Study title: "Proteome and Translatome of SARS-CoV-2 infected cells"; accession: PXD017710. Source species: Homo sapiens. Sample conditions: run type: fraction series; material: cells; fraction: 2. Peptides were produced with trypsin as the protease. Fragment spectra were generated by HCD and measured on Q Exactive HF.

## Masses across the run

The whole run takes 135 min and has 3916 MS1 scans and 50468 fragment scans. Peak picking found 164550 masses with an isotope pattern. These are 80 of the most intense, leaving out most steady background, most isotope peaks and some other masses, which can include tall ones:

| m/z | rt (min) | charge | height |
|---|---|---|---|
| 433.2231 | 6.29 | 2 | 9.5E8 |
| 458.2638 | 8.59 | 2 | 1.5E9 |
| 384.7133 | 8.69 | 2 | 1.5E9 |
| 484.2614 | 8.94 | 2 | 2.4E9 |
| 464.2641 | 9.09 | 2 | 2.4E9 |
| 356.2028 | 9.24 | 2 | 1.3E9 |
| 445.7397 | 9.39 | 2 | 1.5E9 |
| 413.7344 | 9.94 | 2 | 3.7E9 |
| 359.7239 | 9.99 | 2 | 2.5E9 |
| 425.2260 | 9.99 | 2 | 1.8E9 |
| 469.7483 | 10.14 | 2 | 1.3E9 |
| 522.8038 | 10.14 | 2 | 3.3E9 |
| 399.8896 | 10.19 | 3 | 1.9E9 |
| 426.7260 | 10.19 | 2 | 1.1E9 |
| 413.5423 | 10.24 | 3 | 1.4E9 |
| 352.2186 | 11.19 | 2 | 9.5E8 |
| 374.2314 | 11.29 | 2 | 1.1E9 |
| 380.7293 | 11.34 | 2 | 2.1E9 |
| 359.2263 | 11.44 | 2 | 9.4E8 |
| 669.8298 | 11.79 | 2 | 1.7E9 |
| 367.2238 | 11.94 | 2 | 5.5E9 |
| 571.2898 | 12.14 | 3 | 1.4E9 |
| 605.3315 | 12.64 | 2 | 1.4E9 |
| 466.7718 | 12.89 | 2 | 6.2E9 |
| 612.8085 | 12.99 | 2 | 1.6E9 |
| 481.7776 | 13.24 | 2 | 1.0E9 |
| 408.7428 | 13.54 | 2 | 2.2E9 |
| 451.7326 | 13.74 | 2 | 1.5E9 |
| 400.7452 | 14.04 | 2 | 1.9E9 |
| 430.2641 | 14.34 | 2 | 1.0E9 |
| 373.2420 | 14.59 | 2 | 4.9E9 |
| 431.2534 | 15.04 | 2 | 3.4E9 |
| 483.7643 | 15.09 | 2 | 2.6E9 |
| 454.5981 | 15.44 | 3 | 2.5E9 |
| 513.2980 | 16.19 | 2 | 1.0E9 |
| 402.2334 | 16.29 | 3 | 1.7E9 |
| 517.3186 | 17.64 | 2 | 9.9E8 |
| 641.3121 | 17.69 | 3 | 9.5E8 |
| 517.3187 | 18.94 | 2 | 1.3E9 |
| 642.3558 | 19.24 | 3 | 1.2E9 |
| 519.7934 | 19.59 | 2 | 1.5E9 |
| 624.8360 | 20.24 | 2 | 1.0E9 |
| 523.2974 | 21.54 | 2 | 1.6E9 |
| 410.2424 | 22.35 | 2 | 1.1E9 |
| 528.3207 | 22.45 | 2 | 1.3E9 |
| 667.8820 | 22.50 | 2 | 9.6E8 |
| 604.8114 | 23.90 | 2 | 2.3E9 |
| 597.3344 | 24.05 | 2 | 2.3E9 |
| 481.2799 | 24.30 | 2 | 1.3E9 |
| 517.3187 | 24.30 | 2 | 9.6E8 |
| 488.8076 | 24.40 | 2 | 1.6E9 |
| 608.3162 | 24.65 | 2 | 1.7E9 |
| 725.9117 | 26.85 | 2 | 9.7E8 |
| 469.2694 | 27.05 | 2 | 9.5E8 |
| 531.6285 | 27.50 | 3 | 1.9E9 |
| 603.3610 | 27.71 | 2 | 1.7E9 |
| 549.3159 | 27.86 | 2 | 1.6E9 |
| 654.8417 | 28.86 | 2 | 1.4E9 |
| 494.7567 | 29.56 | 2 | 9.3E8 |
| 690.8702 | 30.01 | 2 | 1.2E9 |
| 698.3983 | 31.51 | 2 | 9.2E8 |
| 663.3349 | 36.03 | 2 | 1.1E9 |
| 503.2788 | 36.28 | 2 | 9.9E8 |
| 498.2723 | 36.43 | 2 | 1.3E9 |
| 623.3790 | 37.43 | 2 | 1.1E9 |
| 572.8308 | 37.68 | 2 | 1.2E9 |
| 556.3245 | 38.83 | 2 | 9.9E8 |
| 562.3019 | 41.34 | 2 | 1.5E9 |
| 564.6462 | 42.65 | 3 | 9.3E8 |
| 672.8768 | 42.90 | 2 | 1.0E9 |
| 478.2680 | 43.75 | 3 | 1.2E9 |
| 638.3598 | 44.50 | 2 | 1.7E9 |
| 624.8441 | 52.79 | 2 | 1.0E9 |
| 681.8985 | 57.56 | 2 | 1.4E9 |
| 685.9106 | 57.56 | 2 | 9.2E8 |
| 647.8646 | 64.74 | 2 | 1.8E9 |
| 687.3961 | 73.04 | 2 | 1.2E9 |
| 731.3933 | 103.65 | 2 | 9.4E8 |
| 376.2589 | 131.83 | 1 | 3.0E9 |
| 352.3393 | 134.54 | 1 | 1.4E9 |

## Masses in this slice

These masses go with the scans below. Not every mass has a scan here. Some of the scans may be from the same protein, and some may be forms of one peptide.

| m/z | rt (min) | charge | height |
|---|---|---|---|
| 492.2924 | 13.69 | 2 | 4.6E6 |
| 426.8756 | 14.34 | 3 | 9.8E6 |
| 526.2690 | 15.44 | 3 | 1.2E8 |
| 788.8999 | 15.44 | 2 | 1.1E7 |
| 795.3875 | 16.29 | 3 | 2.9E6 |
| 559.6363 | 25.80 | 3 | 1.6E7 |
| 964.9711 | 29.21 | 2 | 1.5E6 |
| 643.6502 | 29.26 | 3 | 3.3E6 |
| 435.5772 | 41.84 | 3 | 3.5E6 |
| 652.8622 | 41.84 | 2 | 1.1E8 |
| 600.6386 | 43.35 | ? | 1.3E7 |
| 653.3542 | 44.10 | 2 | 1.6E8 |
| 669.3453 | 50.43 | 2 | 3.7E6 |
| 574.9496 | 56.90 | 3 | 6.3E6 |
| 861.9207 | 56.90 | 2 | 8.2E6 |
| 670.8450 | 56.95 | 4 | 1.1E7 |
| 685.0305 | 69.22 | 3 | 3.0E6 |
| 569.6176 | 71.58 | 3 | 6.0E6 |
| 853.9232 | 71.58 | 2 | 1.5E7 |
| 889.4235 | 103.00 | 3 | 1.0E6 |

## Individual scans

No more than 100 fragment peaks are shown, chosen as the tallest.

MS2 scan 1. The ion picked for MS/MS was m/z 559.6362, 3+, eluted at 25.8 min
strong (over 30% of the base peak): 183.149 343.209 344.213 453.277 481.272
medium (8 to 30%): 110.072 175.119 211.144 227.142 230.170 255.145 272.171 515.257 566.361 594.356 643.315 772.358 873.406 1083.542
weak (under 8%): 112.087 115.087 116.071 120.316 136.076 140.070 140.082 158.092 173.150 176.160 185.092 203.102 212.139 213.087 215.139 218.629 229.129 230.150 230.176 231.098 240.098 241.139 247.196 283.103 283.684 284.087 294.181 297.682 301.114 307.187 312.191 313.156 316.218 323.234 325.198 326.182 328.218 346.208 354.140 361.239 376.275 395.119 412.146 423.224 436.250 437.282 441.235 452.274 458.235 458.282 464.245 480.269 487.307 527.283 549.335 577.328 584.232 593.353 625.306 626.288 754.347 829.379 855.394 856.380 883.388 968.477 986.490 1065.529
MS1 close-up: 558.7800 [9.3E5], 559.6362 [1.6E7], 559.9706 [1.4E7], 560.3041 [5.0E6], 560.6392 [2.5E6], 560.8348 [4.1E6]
Proposed sequence: [TMT6plex]-NHIPITEQGDAPR [almost certain]
What each peak is: 110.072 -> imm(H); 112.087 -> imm(R-NH3); 158.092 -> y1-NH3; 175.119 -> y1; 183.149 -> int. IP-CO; 203.102 -> int. TE-CO; 211.144 -> int. IP; 213.087 -> int. TE-H2O; 215.139 -> int. IT; 230.170 -> cleaved tag; 231.098 -> int. TE; 241.139 -> b2 2+; 255.145 -> y2-NH3; 272.171 -> y2; 294.181 -> int. PIT-H2O; 297.682 -> b3 2+; 301.114 -> int. QGD; 312.191 -> int. PIT; 313.156 -> y6-H2O 2+; 316.218 -> a1; 325.198 -> y3-H2O; 326.182 -> y3-NH3; 343.209 -> y3; 344.213 -> b1; 346.208 -> b4 2+; 441.235 -> int. PITE; 453.277 -> b6 2+; 458.235 -> y4; 464.245 -> b2-NH3; 481.272 -> b2; 515.257 -> y5; 566.361 -> a3; 577.328 -> b3-NH3; 594.356 -> b3; 625.306 -> y6-H2O; 626.288 -> y6-NH3; 643.315 -> y6; 754.347 -> y7-H2O; 772.358 -> y7; 855.394 -> y8-H2O; 856.380 -> y8-NH3; 873.406 -> y8; 968.477 -> y9-H2O; 986.490 -> y9; 1065.529 -> y10-H2O; 1083.542 -> y10

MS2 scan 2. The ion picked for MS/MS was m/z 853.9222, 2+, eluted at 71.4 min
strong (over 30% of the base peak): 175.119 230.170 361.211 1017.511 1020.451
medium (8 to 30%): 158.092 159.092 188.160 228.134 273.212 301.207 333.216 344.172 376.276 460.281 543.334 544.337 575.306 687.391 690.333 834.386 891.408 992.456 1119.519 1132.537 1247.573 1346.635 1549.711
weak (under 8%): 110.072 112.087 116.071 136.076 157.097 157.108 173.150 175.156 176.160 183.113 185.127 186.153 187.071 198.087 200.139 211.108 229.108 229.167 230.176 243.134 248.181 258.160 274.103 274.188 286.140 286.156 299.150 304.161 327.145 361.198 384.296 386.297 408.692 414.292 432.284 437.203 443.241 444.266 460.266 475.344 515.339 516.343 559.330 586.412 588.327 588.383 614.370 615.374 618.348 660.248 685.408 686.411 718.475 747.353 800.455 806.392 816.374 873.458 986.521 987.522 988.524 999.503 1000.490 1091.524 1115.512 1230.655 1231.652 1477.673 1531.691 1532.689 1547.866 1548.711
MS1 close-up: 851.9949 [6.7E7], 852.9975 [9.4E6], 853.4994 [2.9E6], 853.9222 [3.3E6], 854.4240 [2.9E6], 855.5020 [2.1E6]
Proposed sequence: [TMT6plex]-MVDDGSGEVQVWR [almost certain]
What each peak is: 112.087 -> imm(R-NH3); 157.108 -> y1-H2O; 158.092 -> y1-NH3; 159.092 -> imm(W); 175.119 -> y1; 187.071 -> int. GE; 200.139 -> int. VQ-CO; 228.134 -> int. VQ; 230.170 -> cleaved tag; 258.160 -> int. VW-CO; 274.103 -> int. SGE; 286.140 -> int. GEV; 286.156 -> int. VW; 333.216 -> a1; 344.172 -> y2-NH3; 361.198 -> y2; 361.211 -> b1; 432.284 -> a2; 443.241 -> y3-NH3; 460.266 -> y3; 460.281 -> b2; 575.306 -> b3; 588.327 -> y4; 687.391 -> y5; 690.333 -> b4; 747.353 -> b5; 806.392 -> a6; 816.374 -> b6-H2O; 834.386 -> b6; 873.458 -> y7; 891.408 -> b7; 992.456 -> a8; 999.503 -> y9-H2O; 1000.490 -> y9-NH3; 1017.511 -> y9; 1020.451 -> b8; 1091.524 -> a9; 1115.512 -> y10-NH3; 1119.519 -> b9; 1132.537 -> y10; 1247.573 -> b10; 1346.635 -> b11

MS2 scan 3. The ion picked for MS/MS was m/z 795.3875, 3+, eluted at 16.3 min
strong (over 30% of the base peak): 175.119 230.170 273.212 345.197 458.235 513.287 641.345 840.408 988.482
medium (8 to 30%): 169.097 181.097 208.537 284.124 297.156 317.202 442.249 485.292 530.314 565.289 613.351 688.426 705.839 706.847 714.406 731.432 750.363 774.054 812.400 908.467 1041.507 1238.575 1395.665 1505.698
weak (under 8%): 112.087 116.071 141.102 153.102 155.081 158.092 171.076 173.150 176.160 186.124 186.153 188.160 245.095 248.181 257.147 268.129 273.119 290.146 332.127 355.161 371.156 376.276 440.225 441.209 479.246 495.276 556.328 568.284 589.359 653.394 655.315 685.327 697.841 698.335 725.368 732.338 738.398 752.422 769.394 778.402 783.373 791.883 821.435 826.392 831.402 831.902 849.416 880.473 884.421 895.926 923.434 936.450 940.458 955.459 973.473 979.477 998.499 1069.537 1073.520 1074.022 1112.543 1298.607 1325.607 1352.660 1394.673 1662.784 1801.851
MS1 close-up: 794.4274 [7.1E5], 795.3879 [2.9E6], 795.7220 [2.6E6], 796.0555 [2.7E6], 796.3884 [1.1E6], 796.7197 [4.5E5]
Proposed sequence: [TMT6plex]-DPAQPM[Oxidation]SPGEATQSGARPADR [almost certain]
What each peak is: 112.087 -> imm(R-NH3); 141.102 -> int. PA-CO; 155.081 -> int. PG; 158.092 -> y1-NH3; 169.097 -> int. PA; 175.119 -> y1; 181.097 -> y3 2+; 230.170 -> cleaved tag; 245.095 -> int. PM[Oxidation]; 273.119 -> y2-NH3; 284.124 -> int. PGE; 290.146 -> y2; 297.156 -> int. PAQ; 317.202 -> a1; 332.127 -> int. PM[Oxidation]S; 345.197 -> b1; 355.161 -> int. PGEA; 371.156 -> int. SPGE; 440.225 -> y4-H2O; 441.209 -> y4-NH3; 442.249 -> b2; 458.235 -> y4; 479.246 -> y9 2+; 485.292 -> a3; 495.276 -> b3-H2O; 513.287 -> b3; 565.289 -> y11 2+; 613.351 -> a4; 641.345 -> b4; 697.841 -> y14-H2O 2+; 698.335 -> y14-NH3 2+; 706.847 -> y14 2+; 725.368 -> y7-NH3; 738.398 -> b5; 750.363 -> y15 2+; 774.054 -> precursor-CH4SO 3+; 812.400 -> y8-NH3; 821.435 -> b6-CH4SO; 908.467 -> b7-CH4SO; 940.458 -> y9-NH3; 1041.507 -> y10-NH3; 1112.543 -> y11-NH3; 1298.607 -> y13-NH3; 1394.673 -> y14-H2O; 1395.665 -> y14-NH3

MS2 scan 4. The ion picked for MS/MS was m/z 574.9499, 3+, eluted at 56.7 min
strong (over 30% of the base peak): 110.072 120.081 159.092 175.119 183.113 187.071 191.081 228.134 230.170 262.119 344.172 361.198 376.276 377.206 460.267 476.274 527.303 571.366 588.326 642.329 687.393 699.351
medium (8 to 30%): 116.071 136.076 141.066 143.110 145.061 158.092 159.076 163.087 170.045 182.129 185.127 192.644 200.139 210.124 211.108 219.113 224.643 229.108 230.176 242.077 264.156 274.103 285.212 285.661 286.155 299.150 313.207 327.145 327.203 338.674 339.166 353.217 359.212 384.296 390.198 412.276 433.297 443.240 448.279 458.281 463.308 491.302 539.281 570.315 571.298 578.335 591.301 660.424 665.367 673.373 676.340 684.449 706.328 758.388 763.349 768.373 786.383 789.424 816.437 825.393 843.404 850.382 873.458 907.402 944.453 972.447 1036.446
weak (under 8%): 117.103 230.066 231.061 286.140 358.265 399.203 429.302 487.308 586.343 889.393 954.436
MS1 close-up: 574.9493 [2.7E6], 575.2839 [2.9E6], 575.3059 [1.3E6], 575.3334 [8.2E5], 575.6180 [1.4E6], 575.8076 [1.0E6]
Compared with scan 2, the neutral mass is about 16.00 Da heavier. Recurring here: that scan's y1, y2, y3, y4, y5 and y7. Shifted by that mass: scan 2's b1 to 377.206, b2 to 476.274, b3 to 591.301, b4 to 706.328, b5 to 763.349.
Proposed sequence: [TMT6plex]-M[Oxidation]VDDGSGEVQVWR [almost certain]
What each peak is: 158.092 -> y1-NH3; 159.092 -> imm(W); 175.119 -> y1; 230.170 -> cleaved tag; 274.103 -> int. SGE; 286.140 -> int. GEV; 286.155 -> y4-NH3 2+; 327.203 -> int. VQV; 344.172 -> y2-NH3; 361.198 -> y2; 377.206 -> b1; 412.276 -> b2-CH4SO; 443.240 -> y3-NH3; 448.279 -> a2; 460.267 -> y3; 476.274 -> b2; 527.303 -> b3-CH4SO; 570.315 -> y4-H2O; 571.298 -> y4-NH3; 588.326 -> y4; 591.301 -> b3; 642.329 -> b4-CH4SO; 687.393 -> y5; 699.351 -> b5-CH4SO; 706.328 -> b4; 763.349 -> b5; 786.383 -> b6-CH4SO; 816.437 -> y6; 843.404 -> b7-CH4SO; 850.382 -> b6; 873.458 -> y7; 889.393 -> b7-H2O; 907.402 -> b7; 972.447 -> b8-CH4SO; 1036.446 -> b8

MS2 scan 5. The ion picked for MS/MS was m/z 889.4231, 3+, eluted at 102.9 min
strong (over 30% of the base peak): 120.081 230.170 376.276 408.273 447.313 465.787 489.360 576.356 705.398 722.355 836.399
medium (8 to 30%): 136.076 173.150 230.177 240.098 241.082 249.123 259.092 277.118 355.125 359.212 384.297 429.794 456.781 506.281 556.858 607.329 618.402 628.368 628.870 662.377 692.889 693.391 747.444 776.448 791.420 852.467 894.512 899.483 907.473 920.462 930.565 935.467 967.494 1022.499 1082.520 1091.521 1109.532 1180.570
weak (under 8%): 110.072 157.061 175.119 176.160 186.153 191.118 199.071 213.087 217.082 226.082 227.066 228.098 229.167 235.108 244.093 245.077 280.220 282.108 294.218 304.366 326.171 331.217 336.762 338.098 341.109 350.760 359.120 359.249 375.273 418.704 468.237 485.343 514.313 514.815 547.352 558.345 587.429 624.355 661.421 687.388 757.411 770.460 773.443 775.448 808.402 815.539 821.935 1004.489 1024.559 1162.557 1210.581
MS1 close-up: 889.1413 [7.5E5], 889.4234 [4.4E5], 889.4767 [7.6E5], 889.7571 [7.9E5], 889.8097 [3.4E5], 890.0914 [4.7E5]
Proposed sequence: [TMT6plex]-EFTDNVSSAFEQDDFEEAK[TMT6plex] [almost certain]
What each peak is: 120.081 -> imm(F); 199.071 -> int. TD-H2O; 217.082 -> int. TD; 230.170 -> cleaved tag; 241.082 -> int. EE-H2O; 244.093 -> int. QD; 249.123 -> int. FT; 259.092 -> int. EE; 277.118 -> int. FE; 331.217 -> a1; 359.120 -> int. QDD; 359.212 -> b1; 359.249 -> y1-NH3; 376.276 -> y1; 447.313 -> y2; 506.281 -> b2; 558.345 -> y3-H2O; 576.356 -> y3; 607.329 -> b3; 687.388 -> y4-H2O; 705.398 -> y4; 722.355 -> b4; 808.402 -> a5; 836.399 -> b5; 852.467 -> y5; 907.473 -> a6; 935.467 -> b6; 967.494 -> y6; 1004.489 -> b7-H2O; 1022.499 -> b7; 1082.520 -> y7; 1091.521 -> b8-H2O; 1109.532 -> b8; 1162.557 -> b9-H2O; 1180.570 -> b9; 1210.581 -> y8

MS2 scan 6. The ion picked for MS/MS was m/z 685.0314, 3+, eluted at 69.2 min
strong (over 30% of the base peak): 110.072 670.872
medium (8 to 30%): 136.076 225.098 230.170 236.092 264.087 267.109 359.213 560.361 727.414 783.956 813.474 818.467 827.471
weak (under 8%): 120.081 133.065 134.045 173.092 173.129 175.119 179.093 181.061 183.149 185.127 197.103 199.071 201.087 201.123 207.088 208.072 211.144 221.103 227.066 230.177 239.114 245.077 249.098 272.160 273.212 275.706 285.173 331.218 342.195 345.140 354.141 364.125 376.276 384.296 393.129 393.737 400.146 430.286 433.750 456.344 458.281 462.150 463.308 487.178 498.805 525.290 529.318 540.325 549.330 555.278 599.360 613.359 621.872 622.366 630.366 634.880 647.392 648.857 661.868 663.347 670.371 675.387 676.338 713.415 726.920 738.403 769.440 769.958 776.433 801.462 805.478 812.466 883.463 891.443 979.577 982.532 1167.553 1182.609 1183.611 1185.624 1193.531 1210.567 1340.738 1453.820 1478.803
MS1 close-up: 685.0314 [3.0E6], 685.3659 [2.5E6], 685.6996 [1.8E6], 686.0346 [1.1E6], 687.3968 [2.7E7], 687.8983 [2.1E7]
Proposed sequence: [TMT6plex]-EVATRPLTQDLLSHED [almost certain]
What each peak is: 110.072 -> imm(H); 134.045 -> y1; 173.092 -> int. AT; 173.129 -> int. LS-CO; 183.149 -> int. PL-CO; 197.103 -> int. SH-CO; 201.123 -> int. LS; 207.088 -> int. SH-H2O; 211.144 -> int. PL; 225.098 -> int. SH; 230.170 -> cleaved tag; 239.114 -> int. HE-CO; 245.077 -> y2-H2O; 249.098 -> int. HE-H2O; 267.109 -> int. HE; 272.160 -> int. VAT; 331.218 -> a1; 345.140 -> int. TQD; 354.141 -> int. SHE; 359.213 -> b1; 393.737 -> b5 2+; 400.146 -> y3; 430.286 -> a2; 433.750 -> b6-NH3 2+; 458.281 -> b2; 487.178 -> y4; 498.805 -> b7 2+; 529.318 -> b3; 540.325 -> b8-H2O 2+; 549.330 -> b8 2+; 555.278 -> int. PLTQD; 613.359 -> b9 2+; 630.366 -> b4; 661.868 -> b10-H2O 2+; 670.872 -> b10 2+; 727.414 -> b11 2+; 769.440 -> b5-NH3; 783.956 -> b12 2+; 818.467 -> b13-H2O 2+; 827.471 -> b13 2+; 979.577 -> b7-NH3; 1340.738 -> b10; 1453.820 -> b11

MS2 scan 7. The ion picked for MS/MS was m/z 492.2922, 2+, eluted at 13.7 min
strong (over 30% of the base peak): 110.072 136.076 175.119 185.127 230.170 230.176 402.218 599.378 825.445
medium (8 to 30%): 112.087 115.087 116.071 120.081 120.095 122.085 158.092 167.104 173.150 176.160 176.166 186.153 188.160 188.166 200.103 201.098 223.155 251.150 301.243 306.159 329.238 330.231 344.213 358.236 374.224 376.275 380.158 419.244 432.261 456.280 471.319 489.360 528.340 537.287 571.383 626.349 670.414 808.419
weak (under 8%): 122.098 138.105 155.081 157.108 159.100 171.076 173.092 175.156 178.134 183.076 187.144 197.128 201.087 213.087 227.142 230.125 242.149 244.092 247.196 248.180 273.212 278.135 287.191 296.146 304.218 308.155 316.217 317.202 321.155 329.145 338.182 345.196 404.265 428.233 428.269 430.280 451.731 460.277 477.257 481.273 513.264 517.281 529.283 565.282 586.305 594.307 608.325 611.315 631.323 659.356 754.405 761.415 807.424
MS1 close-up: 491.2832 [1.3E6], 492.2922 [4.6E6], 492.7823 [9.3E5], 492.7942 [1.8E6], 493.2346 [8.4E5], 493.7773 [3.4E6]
Proposed sequence: no peptide assigned

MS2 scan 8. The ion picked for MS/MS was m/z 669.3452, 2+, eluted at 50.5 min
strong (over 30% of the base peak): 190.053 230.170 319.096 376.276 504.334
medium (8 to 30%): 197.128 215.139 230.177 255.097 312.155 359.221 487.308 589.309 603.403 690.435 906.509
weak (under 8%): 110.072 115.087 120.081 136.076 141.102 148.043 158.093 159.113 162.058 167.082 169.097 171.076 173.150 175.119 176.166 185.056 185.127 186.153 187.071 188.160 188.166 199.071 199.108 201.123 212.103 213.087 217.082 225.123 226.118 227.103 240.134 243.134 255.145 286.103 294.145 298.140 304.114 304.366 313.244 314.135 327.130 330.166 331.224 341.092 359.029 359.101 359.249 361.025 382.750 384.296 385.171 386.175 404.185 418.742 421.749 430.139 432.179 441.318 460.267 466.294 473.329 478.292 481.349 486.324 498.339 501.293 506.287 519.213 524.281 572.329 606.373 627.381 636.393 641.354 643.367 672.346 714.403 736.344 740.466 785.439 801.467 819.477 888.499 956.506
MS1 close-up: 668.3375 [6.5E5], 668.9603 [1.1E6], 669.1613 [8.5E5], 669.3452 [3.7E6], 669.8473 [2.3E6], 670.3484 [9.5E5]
Proposed sequence: [Acetyl]-M[Oxidation]ELSESVQK[TMT6plex] [almost certain]
What each peak is: 162.058 -> a1; 190.053 -> b1; 199.071 -> int. SE-H2O; 201.123 -> int. LS; 215.139 -> int. EL-CO; 217.082 -> int. SE; 225.123 -> int. EL-H2O; 230.170 -> cleaved tag; 243.134 -> int. EL; 255.097 -> b2-CH4SO; 286.103 -> int. SES-H2O; 304.114 -> int. SES; 312.155 -> int. ELS-H2O; 319.096 -> b2; 330.166 -> int. ELS; 359.249 -> y1-NH3; 376.276 -> y1; 404.185 -> a3; 432.179 -> b3; 486.324 -> y2-H2O; 487.308 -> y2-NH3; 501.293 -> y7-H2O 2+; 504.334 -> y2; 519.213 -> b4; 603.403 -> y3; 690.435 -> y4; 801.467 -> y5-H2O; 819.477 -> y5; 888.499 -> y6-H2O; 906.509 -> y6

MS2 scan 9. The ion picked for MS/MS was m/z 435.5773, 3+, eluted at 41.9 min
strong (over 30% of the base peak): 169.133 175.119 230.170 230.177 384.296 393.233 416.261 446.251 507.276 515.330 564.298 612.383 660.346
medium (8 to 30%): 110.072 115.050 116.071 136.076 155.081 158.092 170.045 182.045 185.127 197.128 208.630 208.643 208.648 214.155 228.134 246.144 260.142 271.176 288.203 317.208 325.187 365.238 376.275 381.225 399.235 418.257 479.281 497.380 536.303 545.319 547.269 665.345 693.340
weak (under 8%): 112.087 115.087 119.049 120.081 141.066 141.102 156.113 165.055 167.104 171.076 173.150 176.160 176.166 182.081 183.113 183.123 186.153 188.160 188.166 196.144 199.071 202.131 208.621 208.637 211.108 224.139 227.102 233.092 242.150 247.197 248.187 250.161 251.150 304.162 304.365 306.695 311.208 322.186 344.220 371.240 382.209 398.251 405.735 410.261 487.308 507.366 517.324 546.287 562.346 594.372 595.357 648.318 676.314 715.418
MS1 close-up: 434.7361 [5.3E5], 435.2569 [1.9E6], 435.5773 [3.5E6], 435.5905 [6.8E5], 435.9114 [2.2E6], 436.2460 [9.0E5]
Proposed sequence: [TMT6plex]-YNGEPVQIR [almost certain]
What each peak is: 112.087 -> imm(R-NH3); 136.076 -> imm(Y); 158.092 -> y1-NH3; 169.133 -> int. PV-CO; 175.119 -> y1; 197.128 -> int. PV; 208.637 -> y3 2+; 214.155 -> int. QI-CO; 227.102 -> int. EP; 228.134 -> int. VQ; 230.170 -> cleaved tag; 242.150 -> int. QI; 271.176 -> y2-NH3; 288.203 -> y2; 306.695 -> y5 2+; 325.187 -> int. PVQ; 365.238 -> a1; 393.233 -> b1; 398.251 -> y3-H2O; 399.235 -> y3-NH3; 416.261 -> y3; 479.281 -> a2; 507.276 -> b2; 515.330 -> y4; 536.303 -> a3; 546.287 -> b3-H2O; 547.269 -> b3-NH3; 564.298 -> b3; 595.357 -> y5-NH3; 612.383 -> y5; 665.345 -> a4; 676.314 -> b4-NH3; 693.340 -> b4

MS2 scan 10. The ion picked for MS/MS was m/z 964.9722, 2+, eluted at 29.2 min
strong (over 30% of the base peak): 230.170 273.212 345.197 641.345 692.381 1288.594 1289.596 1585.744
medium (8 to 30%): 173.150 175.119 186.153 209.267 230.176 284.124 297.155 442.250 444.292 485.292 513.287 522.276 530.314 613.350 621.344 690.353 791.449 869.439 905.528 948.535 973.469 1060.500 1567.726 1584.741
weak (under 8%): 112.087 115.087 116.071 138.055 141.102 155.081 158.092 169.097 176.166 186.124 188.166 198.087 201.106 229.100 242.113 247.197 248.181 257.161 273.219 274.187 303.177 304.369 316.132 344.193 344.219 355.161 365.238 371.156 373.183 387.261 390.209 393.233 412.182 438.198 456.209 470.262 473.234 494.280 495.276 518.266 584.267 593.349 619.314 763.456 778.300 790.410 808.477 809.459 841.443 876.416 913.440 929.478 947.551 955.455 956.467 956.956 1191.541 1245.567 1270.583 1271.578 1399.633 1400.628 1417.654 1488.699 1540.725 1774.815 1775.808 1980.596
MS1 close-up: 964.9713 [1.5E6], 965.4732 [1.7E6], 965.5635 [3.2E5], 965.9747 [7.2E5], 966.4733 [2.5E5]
Compared with scan 3, the neutral mass is about 455.21 Da lighter. Recurring here: scan 3's b1, b2, b3, b4 and y1.
Proposed sequence: [TMT6plex]-DPAQPMSPGEATQSGAR [almost certain]
What each peak is: 112.087 -> imm(R-NH3); 141.102 -> int. PA-CO; 155.081 -> int. PG; 158.092 -> y1-NH3; 169.097 -> int. PA; 175.119 -> y1; 201.106 -> int. PM-CO; 229.100 -> int. PM; 230.170 -> cleaved tag; 242.113 -> int. SPG; 284.124 -> int. PGE; 297.155 -> int. PAQ; 303.177 -> y3; 316.132 -> int. PMS; 345.197 -> b1; 355.161 -> int. PGEA; 371.156 -> int. SPGE; 373.183 -> y4-NH3; 390.209 -> y4; 442.250 -> b2; 456.209 -> int. PGEAT; 485.292 -> a3; 495.276 -> b3-H2O; 513.287 -> b3; 518.266 -> y5; 584.267 -> int. PGEATQ; 613.350 -> a4; 619.314 -> y6; 641.345 -> b4; 690.353 -> y7; 841.443 -> a6; 869.439 -> b6; 876.416 -> y9; 955.455 -> y10-H2O; 956.467 -> b7; 973.469 -> y10; 1060.500 -> y11; 1191.541 -> y12; 1270.583 -> y13-H2O; 1271.578 -> y13-NH3; 1288.594 -> y13; 1289.596 -> y13 M+1; 1399.633 -> y14-NH3; 1567.726 -> y16-NH3; 1584.741 -> y16

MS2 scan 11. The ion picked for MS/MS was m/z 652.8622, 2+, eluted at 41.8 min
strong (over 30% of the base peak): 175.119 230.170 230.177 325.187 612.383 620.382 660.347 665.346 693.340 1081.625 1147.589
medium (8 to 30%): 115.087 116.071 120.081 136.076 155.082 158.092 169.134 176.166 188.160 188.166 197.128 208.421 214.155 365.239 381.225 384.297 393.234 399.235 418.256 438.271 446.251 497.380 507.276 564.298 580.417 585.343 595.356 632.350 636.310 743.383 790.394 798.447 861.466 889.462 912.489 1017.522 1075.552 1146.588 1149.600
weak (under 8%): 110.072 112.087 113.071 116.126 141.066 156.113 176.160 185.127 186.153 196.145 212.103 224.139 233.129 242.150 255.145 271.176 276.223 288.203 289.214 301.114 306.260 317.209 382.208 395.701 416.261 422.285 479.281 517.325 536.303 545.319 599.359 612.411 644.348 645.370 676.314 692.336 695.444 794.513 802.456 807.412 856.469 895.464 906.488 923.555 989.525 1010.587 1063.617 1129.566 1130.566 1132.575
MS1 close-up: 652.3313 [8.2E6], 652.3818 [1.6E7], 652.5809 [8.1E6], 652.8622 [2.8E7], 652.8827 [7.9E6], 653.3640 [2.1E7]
The same neutral mass as scan 9, at another charge and at about the same time. Shared peaks include that scan's b1, b2, b3, b4, y1, y2, y3 and y5.
Proposed sequence: [TMT6plex]-YNGEPVQIR [almost certain]
What each peak is: 112.087 -> imm(R-NH3); 136.076 -> imm(Y); 158.092 -> y1-NH3; 175.119 -> y1; 230.170 -> cleaved tag; 271.176 -> y2-NH3; 288.203 -> y2; 301.114 -> int. NGE; 325.187 -> int. PVQ; 365.239 -> a1; 393.234 -> b1; 399.235 -> y3-NH3; 416.261 -> y3; 438.271 -> int. PVQI; 479.281 -> a2; 507.276 -> b2; 536.303 -> a3; 564.298 -> b3; 595.356 -> y5-NH3; 612.383 -> y5; 644.348 -> precursor-NH3 2+; 665.346 -> a4; 676.314 -> b4-NH3; 693.340 -> b4; 790.394 -> b5; 798.447 -> y7; 861.466 -> a6; 889.462 -> b6; 895.464 -> y8-NH3; 912.489 -> y8; 989.525 -> a7; 1017.522 -> b7

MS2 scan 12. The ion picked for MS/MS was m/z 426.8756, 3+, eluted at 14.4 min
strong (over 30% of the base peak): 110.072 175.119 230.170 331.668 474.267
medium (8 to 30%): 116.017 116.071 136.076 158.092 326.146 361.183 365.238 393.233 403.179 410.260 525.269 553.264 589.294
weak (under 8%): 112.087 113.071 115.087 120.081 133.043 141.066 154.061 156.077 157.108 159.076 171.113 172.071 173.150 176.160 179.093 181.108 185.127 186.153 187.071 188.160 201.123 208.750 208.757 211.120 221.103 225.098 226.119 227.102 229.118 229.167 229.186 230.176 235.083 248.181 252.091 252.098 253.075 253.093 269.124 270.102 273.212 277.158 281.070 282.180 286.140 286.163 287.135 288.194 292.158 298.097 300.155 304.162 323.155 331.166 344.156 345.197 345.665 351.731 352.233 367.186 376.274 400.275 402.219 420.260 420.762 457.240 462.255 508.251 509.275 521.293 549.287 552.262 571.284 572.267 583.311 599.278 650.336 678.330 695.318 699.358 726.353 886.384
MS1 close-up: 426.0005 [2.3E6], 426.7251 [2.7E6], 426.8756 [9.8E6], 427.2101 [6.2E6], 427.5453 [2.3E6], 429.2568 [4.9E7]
Proposed sequence: [TMT6plex]-YC[Carbamidomethyl]HDLGER [almost certain]
What each peak is: 110.072 -> imm(H); 112.087 -> imm(R-NH3); 133.043 -> imm(C(cam)); 136.076 -> imm(Y); 157.108 -> y1-H2O; 158.092 -> y1-NH3; 159.076 -> int. GE-CO; 171.113 -> int. LG; 175.119 -> y1; 187.071 -> int. GE; 201.123 -> int. DL-CO; 225.098 -> int. HD-CO; 229.118 -> int. DL; 230.170 -> cleaved tag; 253.093 -> int. HD; 270.102 -> int. C[Carbamidomethyl]H-CO; 286.140 -> int. DLG; 287.135 -> y2-NH3; 298.097 -> int. C[Carbamidomethyl]H; 300.155 -> int. LGE; 304.162 -> y2; 344.156 -> y3-NH3; 345.665 -> b3 2+; 361.183 -> y3; 365.238 -> a1; 393.233 -> b1; 403.179 -> b4 2+; 457.240 -> y4-NH3; 474.267 -> y4; 525.269 -> a2; 553.264 -> b2; 571.284 -> y5-H2O; 572.267 -> y5-NH3; 589.294 -> y5; 726.353 -> y6; 886.384 -> y7

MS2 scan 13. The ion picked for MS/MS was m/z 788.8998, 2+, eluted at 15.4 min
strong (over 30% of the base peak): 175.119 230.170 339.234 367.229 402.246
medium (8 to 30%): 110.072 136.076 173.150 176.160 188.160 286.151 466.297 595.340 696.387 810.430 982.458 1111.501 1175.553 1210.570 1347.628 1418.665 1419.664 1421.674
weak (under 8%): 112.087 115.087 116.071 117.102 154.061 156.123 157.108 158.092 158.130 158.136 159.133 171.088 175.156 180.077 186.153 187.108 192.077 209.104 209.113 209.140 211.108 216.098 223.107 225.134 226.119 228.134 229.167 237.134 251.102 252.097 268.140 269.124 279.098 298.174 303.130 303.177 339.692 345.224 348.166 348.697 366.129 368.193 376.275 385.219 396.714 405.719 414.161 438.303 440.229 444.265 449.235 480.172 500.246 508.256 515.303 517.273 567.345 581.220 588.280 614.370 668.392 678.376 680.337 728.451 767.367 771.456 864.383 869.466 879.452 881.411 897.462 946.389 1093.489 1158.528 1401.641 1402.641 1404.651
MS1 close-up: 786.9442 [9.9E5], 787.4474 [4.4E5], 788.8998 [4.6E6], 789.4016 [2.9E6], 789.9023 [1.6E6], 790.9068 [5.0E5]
Proposed sequence: [TMT6plex]-HVETNSYDVQR [almost certain]
What each peak is: 110.072 -> imm(H); 112.087 -> imm(R-NH3); 136.076 -> imm(Y); 157.108 -> y1-H2O; 158.092 -> y1-NH3; 175.119 -> y1; 216.098 -> int. TN; 223.107 -> int. SY-CO; 228.134 -> int. VQ; 230.170 -> cleaved tag; 251.102 -> int. SY; 279.098 -> int. YD; 286.151 -> y2-NH3; 303.130 -> int. TNS; 303.177 -> y2; 339.234 -> a1; 366.129 -> int. SYD; 367.229 -> b1; 385.219 -> y3-NH3; 396.714 -> b5-H2O 2+; 402.246 -> y3; 405.719 -> b5 2+; 438.303 -> a2; 440.229 -> b6-H2O 2+; 449.235 -> b6 2+; 466.297 -> b2; 480.172 -> int. NSYD; 500.246 -> y4-NH3; 517.273 -> y4; 567.345 -> a3; 588.280 -> b8 2+; 595.340 -> b3; 668.392 -> a4; 678.376 -> b4-H2O; 680.337 -> y5; 696.387 -> b4; 767.367 -> y6; 810.430 -> b5; 864.383 -> y7-NH3; 869.466 -> a6; 879.452 -> b6-H2O; 881.411 -> y7; 897.462 -> b6; 982.458 -> y8; 1093.489 -> y9-H2O; 1111.501 -> y9; 1158.528 -> b8-NH3; 1175.553 -> b8; 1210.570 -> y10

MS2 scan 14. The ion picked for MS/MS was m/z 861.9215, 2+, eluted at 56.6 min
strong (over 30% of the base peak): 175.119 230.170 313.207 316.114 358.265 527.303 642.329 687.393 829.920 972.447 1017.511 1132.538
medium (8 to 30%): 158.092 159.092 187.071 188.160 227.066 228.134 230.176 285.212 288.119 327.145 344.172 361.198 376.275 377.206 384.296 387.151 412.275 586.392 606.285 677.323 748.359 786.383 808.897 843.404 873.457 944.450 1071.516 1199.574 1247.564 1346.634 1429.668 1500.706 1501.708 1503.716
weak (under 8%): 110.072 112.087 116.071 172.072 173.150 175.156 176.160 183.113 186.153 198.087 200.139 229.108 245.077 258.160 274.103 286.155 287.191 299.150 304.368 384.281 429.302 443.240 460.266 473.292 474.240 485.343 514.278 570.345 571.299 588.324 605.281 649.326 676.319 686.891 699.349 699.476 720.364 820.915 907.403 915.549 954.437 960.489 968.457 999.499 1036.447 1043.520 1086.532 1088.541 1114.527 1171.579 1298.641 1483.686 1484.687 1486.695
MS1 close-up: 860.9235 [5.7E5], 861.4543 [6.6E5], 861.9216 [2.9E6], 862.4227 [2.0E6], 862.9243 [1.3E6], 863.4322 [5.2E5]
The same neutral mass as scan 4, at another charge and at about the same time. Recurring here: that scan's b7, b8, y1, y2, y3, y4, y5 and y7.
Proposed sequence: [TMT6plex]-M[Oxidation]VDDGSGEVQVWR [almost certain]
What each peak is: 112.087 -> imm(R-NH3); 158.092 -> y1-NH3; 159.092 -> imm(W); 175.119 -> y1; 230.170 -> cleaved tag; 274.103 -> int. SGE; 344.172 -> y2-NH3; 361.198 -> y2; 377.206 -> b1; 387.151 -> int. VDDG; 412.275 -> b2-CH4SO; 443.240 -> y3-NH3; 460.266 -> y3; 527.303 -> b3-CH4SO; 571.299 -> y4-NH3; 588.324 -> y4; 642.329 -> b4-CH4SO; 687.393 -> y5; 699.349 -> b5-CH4SO; 786.383 -> b6-CH4SO; 829.920 -> precursor-CH4SO 2+; 843.404 -> b7-CH4SO; 873.457 -> y7; 907.403 -> b7; 960.489 -> y8; 972.447 -> b8-CH4SO; 999.499 -> y9-H2O; 1017.511 -> y9; 1036.447 -> b8; 1071.516 -> b9-CH4SO; 1114.527 -> y10-H2O; 1132.538 -> y10; 1199.574 -> b10-CH4SO; 1247.564 -> y11; 1298.641 -> b11-CH4SO; 1346.634 -> y12

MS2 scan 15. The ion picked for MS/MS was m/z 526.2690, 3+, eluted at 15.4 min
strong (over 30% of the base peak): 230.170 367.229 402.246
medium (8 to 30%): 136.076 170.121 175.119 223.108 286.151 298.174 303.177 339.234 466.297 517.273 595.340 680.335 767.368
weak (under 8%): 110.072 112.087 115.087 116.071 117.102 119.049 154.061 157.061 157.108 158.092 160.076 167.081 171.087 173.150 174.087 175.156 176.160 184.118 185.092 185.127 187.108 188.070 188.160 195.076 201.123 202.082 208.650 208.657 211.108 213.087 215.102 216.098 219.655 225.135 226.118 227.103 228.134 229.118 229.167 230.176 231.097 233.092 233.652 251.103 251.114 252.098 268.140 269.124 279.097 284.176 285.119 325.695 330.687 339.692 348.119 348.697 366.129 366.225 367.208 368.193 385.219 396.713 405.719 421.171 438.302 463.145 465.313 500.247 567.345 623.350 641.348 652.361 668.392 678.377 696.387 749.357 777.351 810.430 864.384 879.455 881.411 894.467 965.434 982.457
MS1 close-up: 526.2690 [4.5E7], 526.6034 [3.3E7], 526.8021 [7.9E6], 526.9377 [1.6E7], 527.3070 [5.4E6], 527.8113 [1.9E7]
The same neutral mass as scan 13, in a different charge state and at about the same time. Recurring here: scan 13's y1, y2, y3, y4, y5, y6, y7 and y8.
Proposed sequence: [TMT6plex]-HVETNSYDVQR [almost certain]
What each peak is: 110.072 -> imm(H); 112.087 -> imm(R-NH3); 136.076 -> imm(Y); 157.108 -> y1-H2O; 158.092 -> y1-NH3; 174.087 -> int. NS-CO; 175.119 -> y1; 184.118 -> b1 2+; 187.108 -> int. DV-CO; 201.123 -> int. VE-CO; 202.082 -> int. NS; 211.108 -> int. VE-H2O; 213.087 -> int. ET-H2O; 215.102 -> int. DV; 216.098 -> int. TN; 223.108 -> int. SY-CO; 228.134 -> int. VQ; 229.118 -> int. VE; 230.170 -> cleaved tag; 231.097 -> int. ET; 233.092 -> int. SY-H2O; 233.652 -> b2 2+; 251.103 -> int. SY; 279.097 -> int. YD; 286.151 -> y2-NH3; 298.174 -> b3 2+; 303.177 -> y2; 339.234 -> a1; 339.692 -> b4-H2O 2+; 348.119 -> int. SYD-H2O; 348.697 -> b4 2+; 366.129 -> int. SYD; 367.229 -> b1; 385.219 -> y3-NH3; 396.713 -> b5-H2O 2+; 402.246 -> y3; 405.719 -> b5 2+; 438.302 -> a2; 466.297 -> b2; 500.247 -> y4-NH3; 517.273 -> y4; 567.345 -> a3; 595.340 -> b3; 668.392 -> a4; 678.377 -> b4-H2O; 680.335 -> y5; 696.387 -> b4; 749.357 -> y6-H2O; 767.368 -> y6; 810.430 -> b5; 864.384 -> y7-NH3; 879.455 -> b6-H2O; 881.411 -> y7; 965.434 -> y8-NH3; 982.457 -> y8

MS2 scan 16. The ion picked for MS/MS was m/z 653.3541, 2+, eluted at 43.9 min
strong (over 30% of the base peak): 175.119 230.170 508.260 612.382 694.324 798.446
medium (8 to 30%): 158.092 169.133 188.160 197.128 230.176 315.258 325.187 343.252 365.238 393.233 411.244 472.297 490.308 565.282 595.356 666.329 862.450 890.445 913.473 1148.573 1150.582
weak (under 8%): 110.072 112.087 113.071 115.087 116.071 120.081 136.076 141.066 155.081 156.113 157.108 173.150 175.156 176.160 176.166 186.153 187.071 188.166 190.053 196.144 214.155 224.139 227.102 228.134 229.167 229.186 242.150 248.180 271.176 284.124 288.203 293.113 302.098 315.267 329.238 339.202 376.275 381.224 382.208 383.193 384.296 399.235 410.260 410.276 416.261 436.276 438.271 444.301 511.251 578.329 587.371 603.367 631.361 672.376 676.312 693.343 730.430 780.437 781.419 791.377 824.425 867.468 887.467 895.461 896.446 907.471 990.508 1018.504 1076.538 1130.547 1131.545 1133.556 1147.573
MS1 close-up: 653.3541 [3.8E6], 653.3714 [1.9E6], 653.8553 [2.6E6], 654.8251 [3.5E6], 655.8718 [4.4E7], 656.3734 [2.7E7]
Compared with scan 9, the neutral mass is about 0.98 Da heavier. Recurring here: that scan's b1, y1, y2, y3 and y5. Shifted by that mass: that scan's b2 to 508.260, b3 to 565.282, b4 to 694.324.
Proposed sequence: [TMT6plex]-YN[Deamidated]GEPVQIR [almost certain]
What each peak is: 112.087 -> imm(R-NH3); 136.076 -> imm(Y); 157.108 -> y1-H2O; 158.092 -> y1-NH3; 169.133 -> int. PV-CO; 175.119 -> y1; 187.071 -> int. GE; 197.128 -> int. PV; 214.155 -> int. QI-CO; 227.102 -> int. EP; 228.134 -> int. VQ; 230.170 -> cleaved tag; 242.150 -> int. QI; 271.176 -> y2-NH3; 284.124 -> int. GEP; 288.203 -> y2; 302.098 -> int. N[Deamidated]GE; 325.187 -> int. PVQ; 365.238 -> a1; 383.193 -> int. GEPV; 393.233 -> b1; 399.235 -> y3-NH3; 416.261 -> y3; 438.271 -> int. PVQI; 508.260 -> b2; 565.282 -> b3; 595.356 -> y5-NH3; 612.382 -> y5; 666.329 -> a4; 676.312 -> b4-H2O; 694.324 -> b4; 780.437 -> y7-H2O; 781.419 -> y7-NH3; 791.377 -> b5; 798.446 -> y7; 862.450 -> a6; 890.445 -> b6; 895.461 -> y8-H2O; 896.446 -> y8-NH3; 913.473 -> y8; 990.508 -> a7; 1018.504 -> b7

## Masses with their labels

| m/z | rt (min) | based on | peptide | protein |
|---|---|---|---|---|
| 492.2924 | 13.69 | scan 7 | unknown | - |
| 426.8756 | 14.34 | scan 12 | [TMT6plex]-YC[Carbamidomethyl]HDLGER | MYBBP1A |
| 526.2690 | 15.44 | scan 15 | [TMT6plex]-HVETNSYDVQR | VIL1 |
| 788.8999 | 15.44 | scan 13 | [TMT6plex]-HVETNSYDVQR | VIL1 |
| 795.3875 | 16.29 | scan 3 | [TMT6plex]-DPAQPM[Oxidation]SPGEATQSGARPADR | MYBBP1A |
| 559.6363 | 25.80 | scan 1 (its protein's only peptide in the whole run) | [TMT6plex]-NHIPITEQGDAPR | GEMIN6 (rests on one peptide) |
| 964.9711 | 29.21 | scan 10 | [TMT6plex]-DPAQPMSPGEATQSGAR | MYBBP1A |
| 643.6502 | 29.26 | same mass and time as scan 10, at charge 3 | [TMT6plex]-DPAQPMSPGEATQSGAR | MYBBP1A |
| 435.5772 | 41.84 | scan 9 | [TMT6plex]-YNGEPVQIR | VIL1 |
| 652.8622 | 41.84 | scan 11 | [TMT6plex]-YNGEPVQIR | VIL1 |
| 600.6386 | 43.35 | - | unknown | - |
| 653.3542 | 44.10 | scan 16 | [TMT6plex]-YN[Deamidated]GEPVQIR | VIL1 |
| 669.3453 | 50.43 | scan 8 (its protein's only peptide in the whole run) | [Acetyl]-M[Oxidation]ELSESVQK[TMT6plex] | COMMD3 (rests on one peptide) |
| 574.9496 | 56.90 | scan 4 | [TMT6plex]-M[Oxidation]VDDGSGEVQVWR | VIL1 |
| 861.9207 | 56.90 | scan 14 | [TMT6plex]-M[Oxidation]VDDGSGEVQVWR | VIL1 |
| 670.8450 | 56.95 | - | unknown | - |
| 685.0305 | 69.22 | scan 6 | [TMT6plex]-EVATRPLTQDLLSHED | VIL1 |
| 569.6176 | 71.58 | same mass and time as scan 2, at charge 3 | [TMT6plex]-MVDDGSGEVQVWR | VIL1 |
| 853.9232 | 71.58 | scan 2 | [TMT6plex]-MVDDGSGEVQVWR | VIL1 |
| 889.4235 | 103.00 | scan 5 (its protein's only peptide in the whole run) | [TMT6plex]-EFTDNVSSAFEQDDFEEAK[TMT6plex] | HSCB (rests on one peptide) |

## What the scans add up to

- Scans 2, 4, 6, 9, 11, 13, 14, 15 and 16: 4 peptides of Villin-1 (VIL1, P09327). These scans cover residues 128-138, 269-284, 392-404 and 470-478 of its 827 residues.
- Scans 3, 10 and 12: 3 peptides of Myb-binding protein 1A (MYBBP1A, Q9BQG0). These scans cover residues 5-25 and 889-896 of its 1328 residues.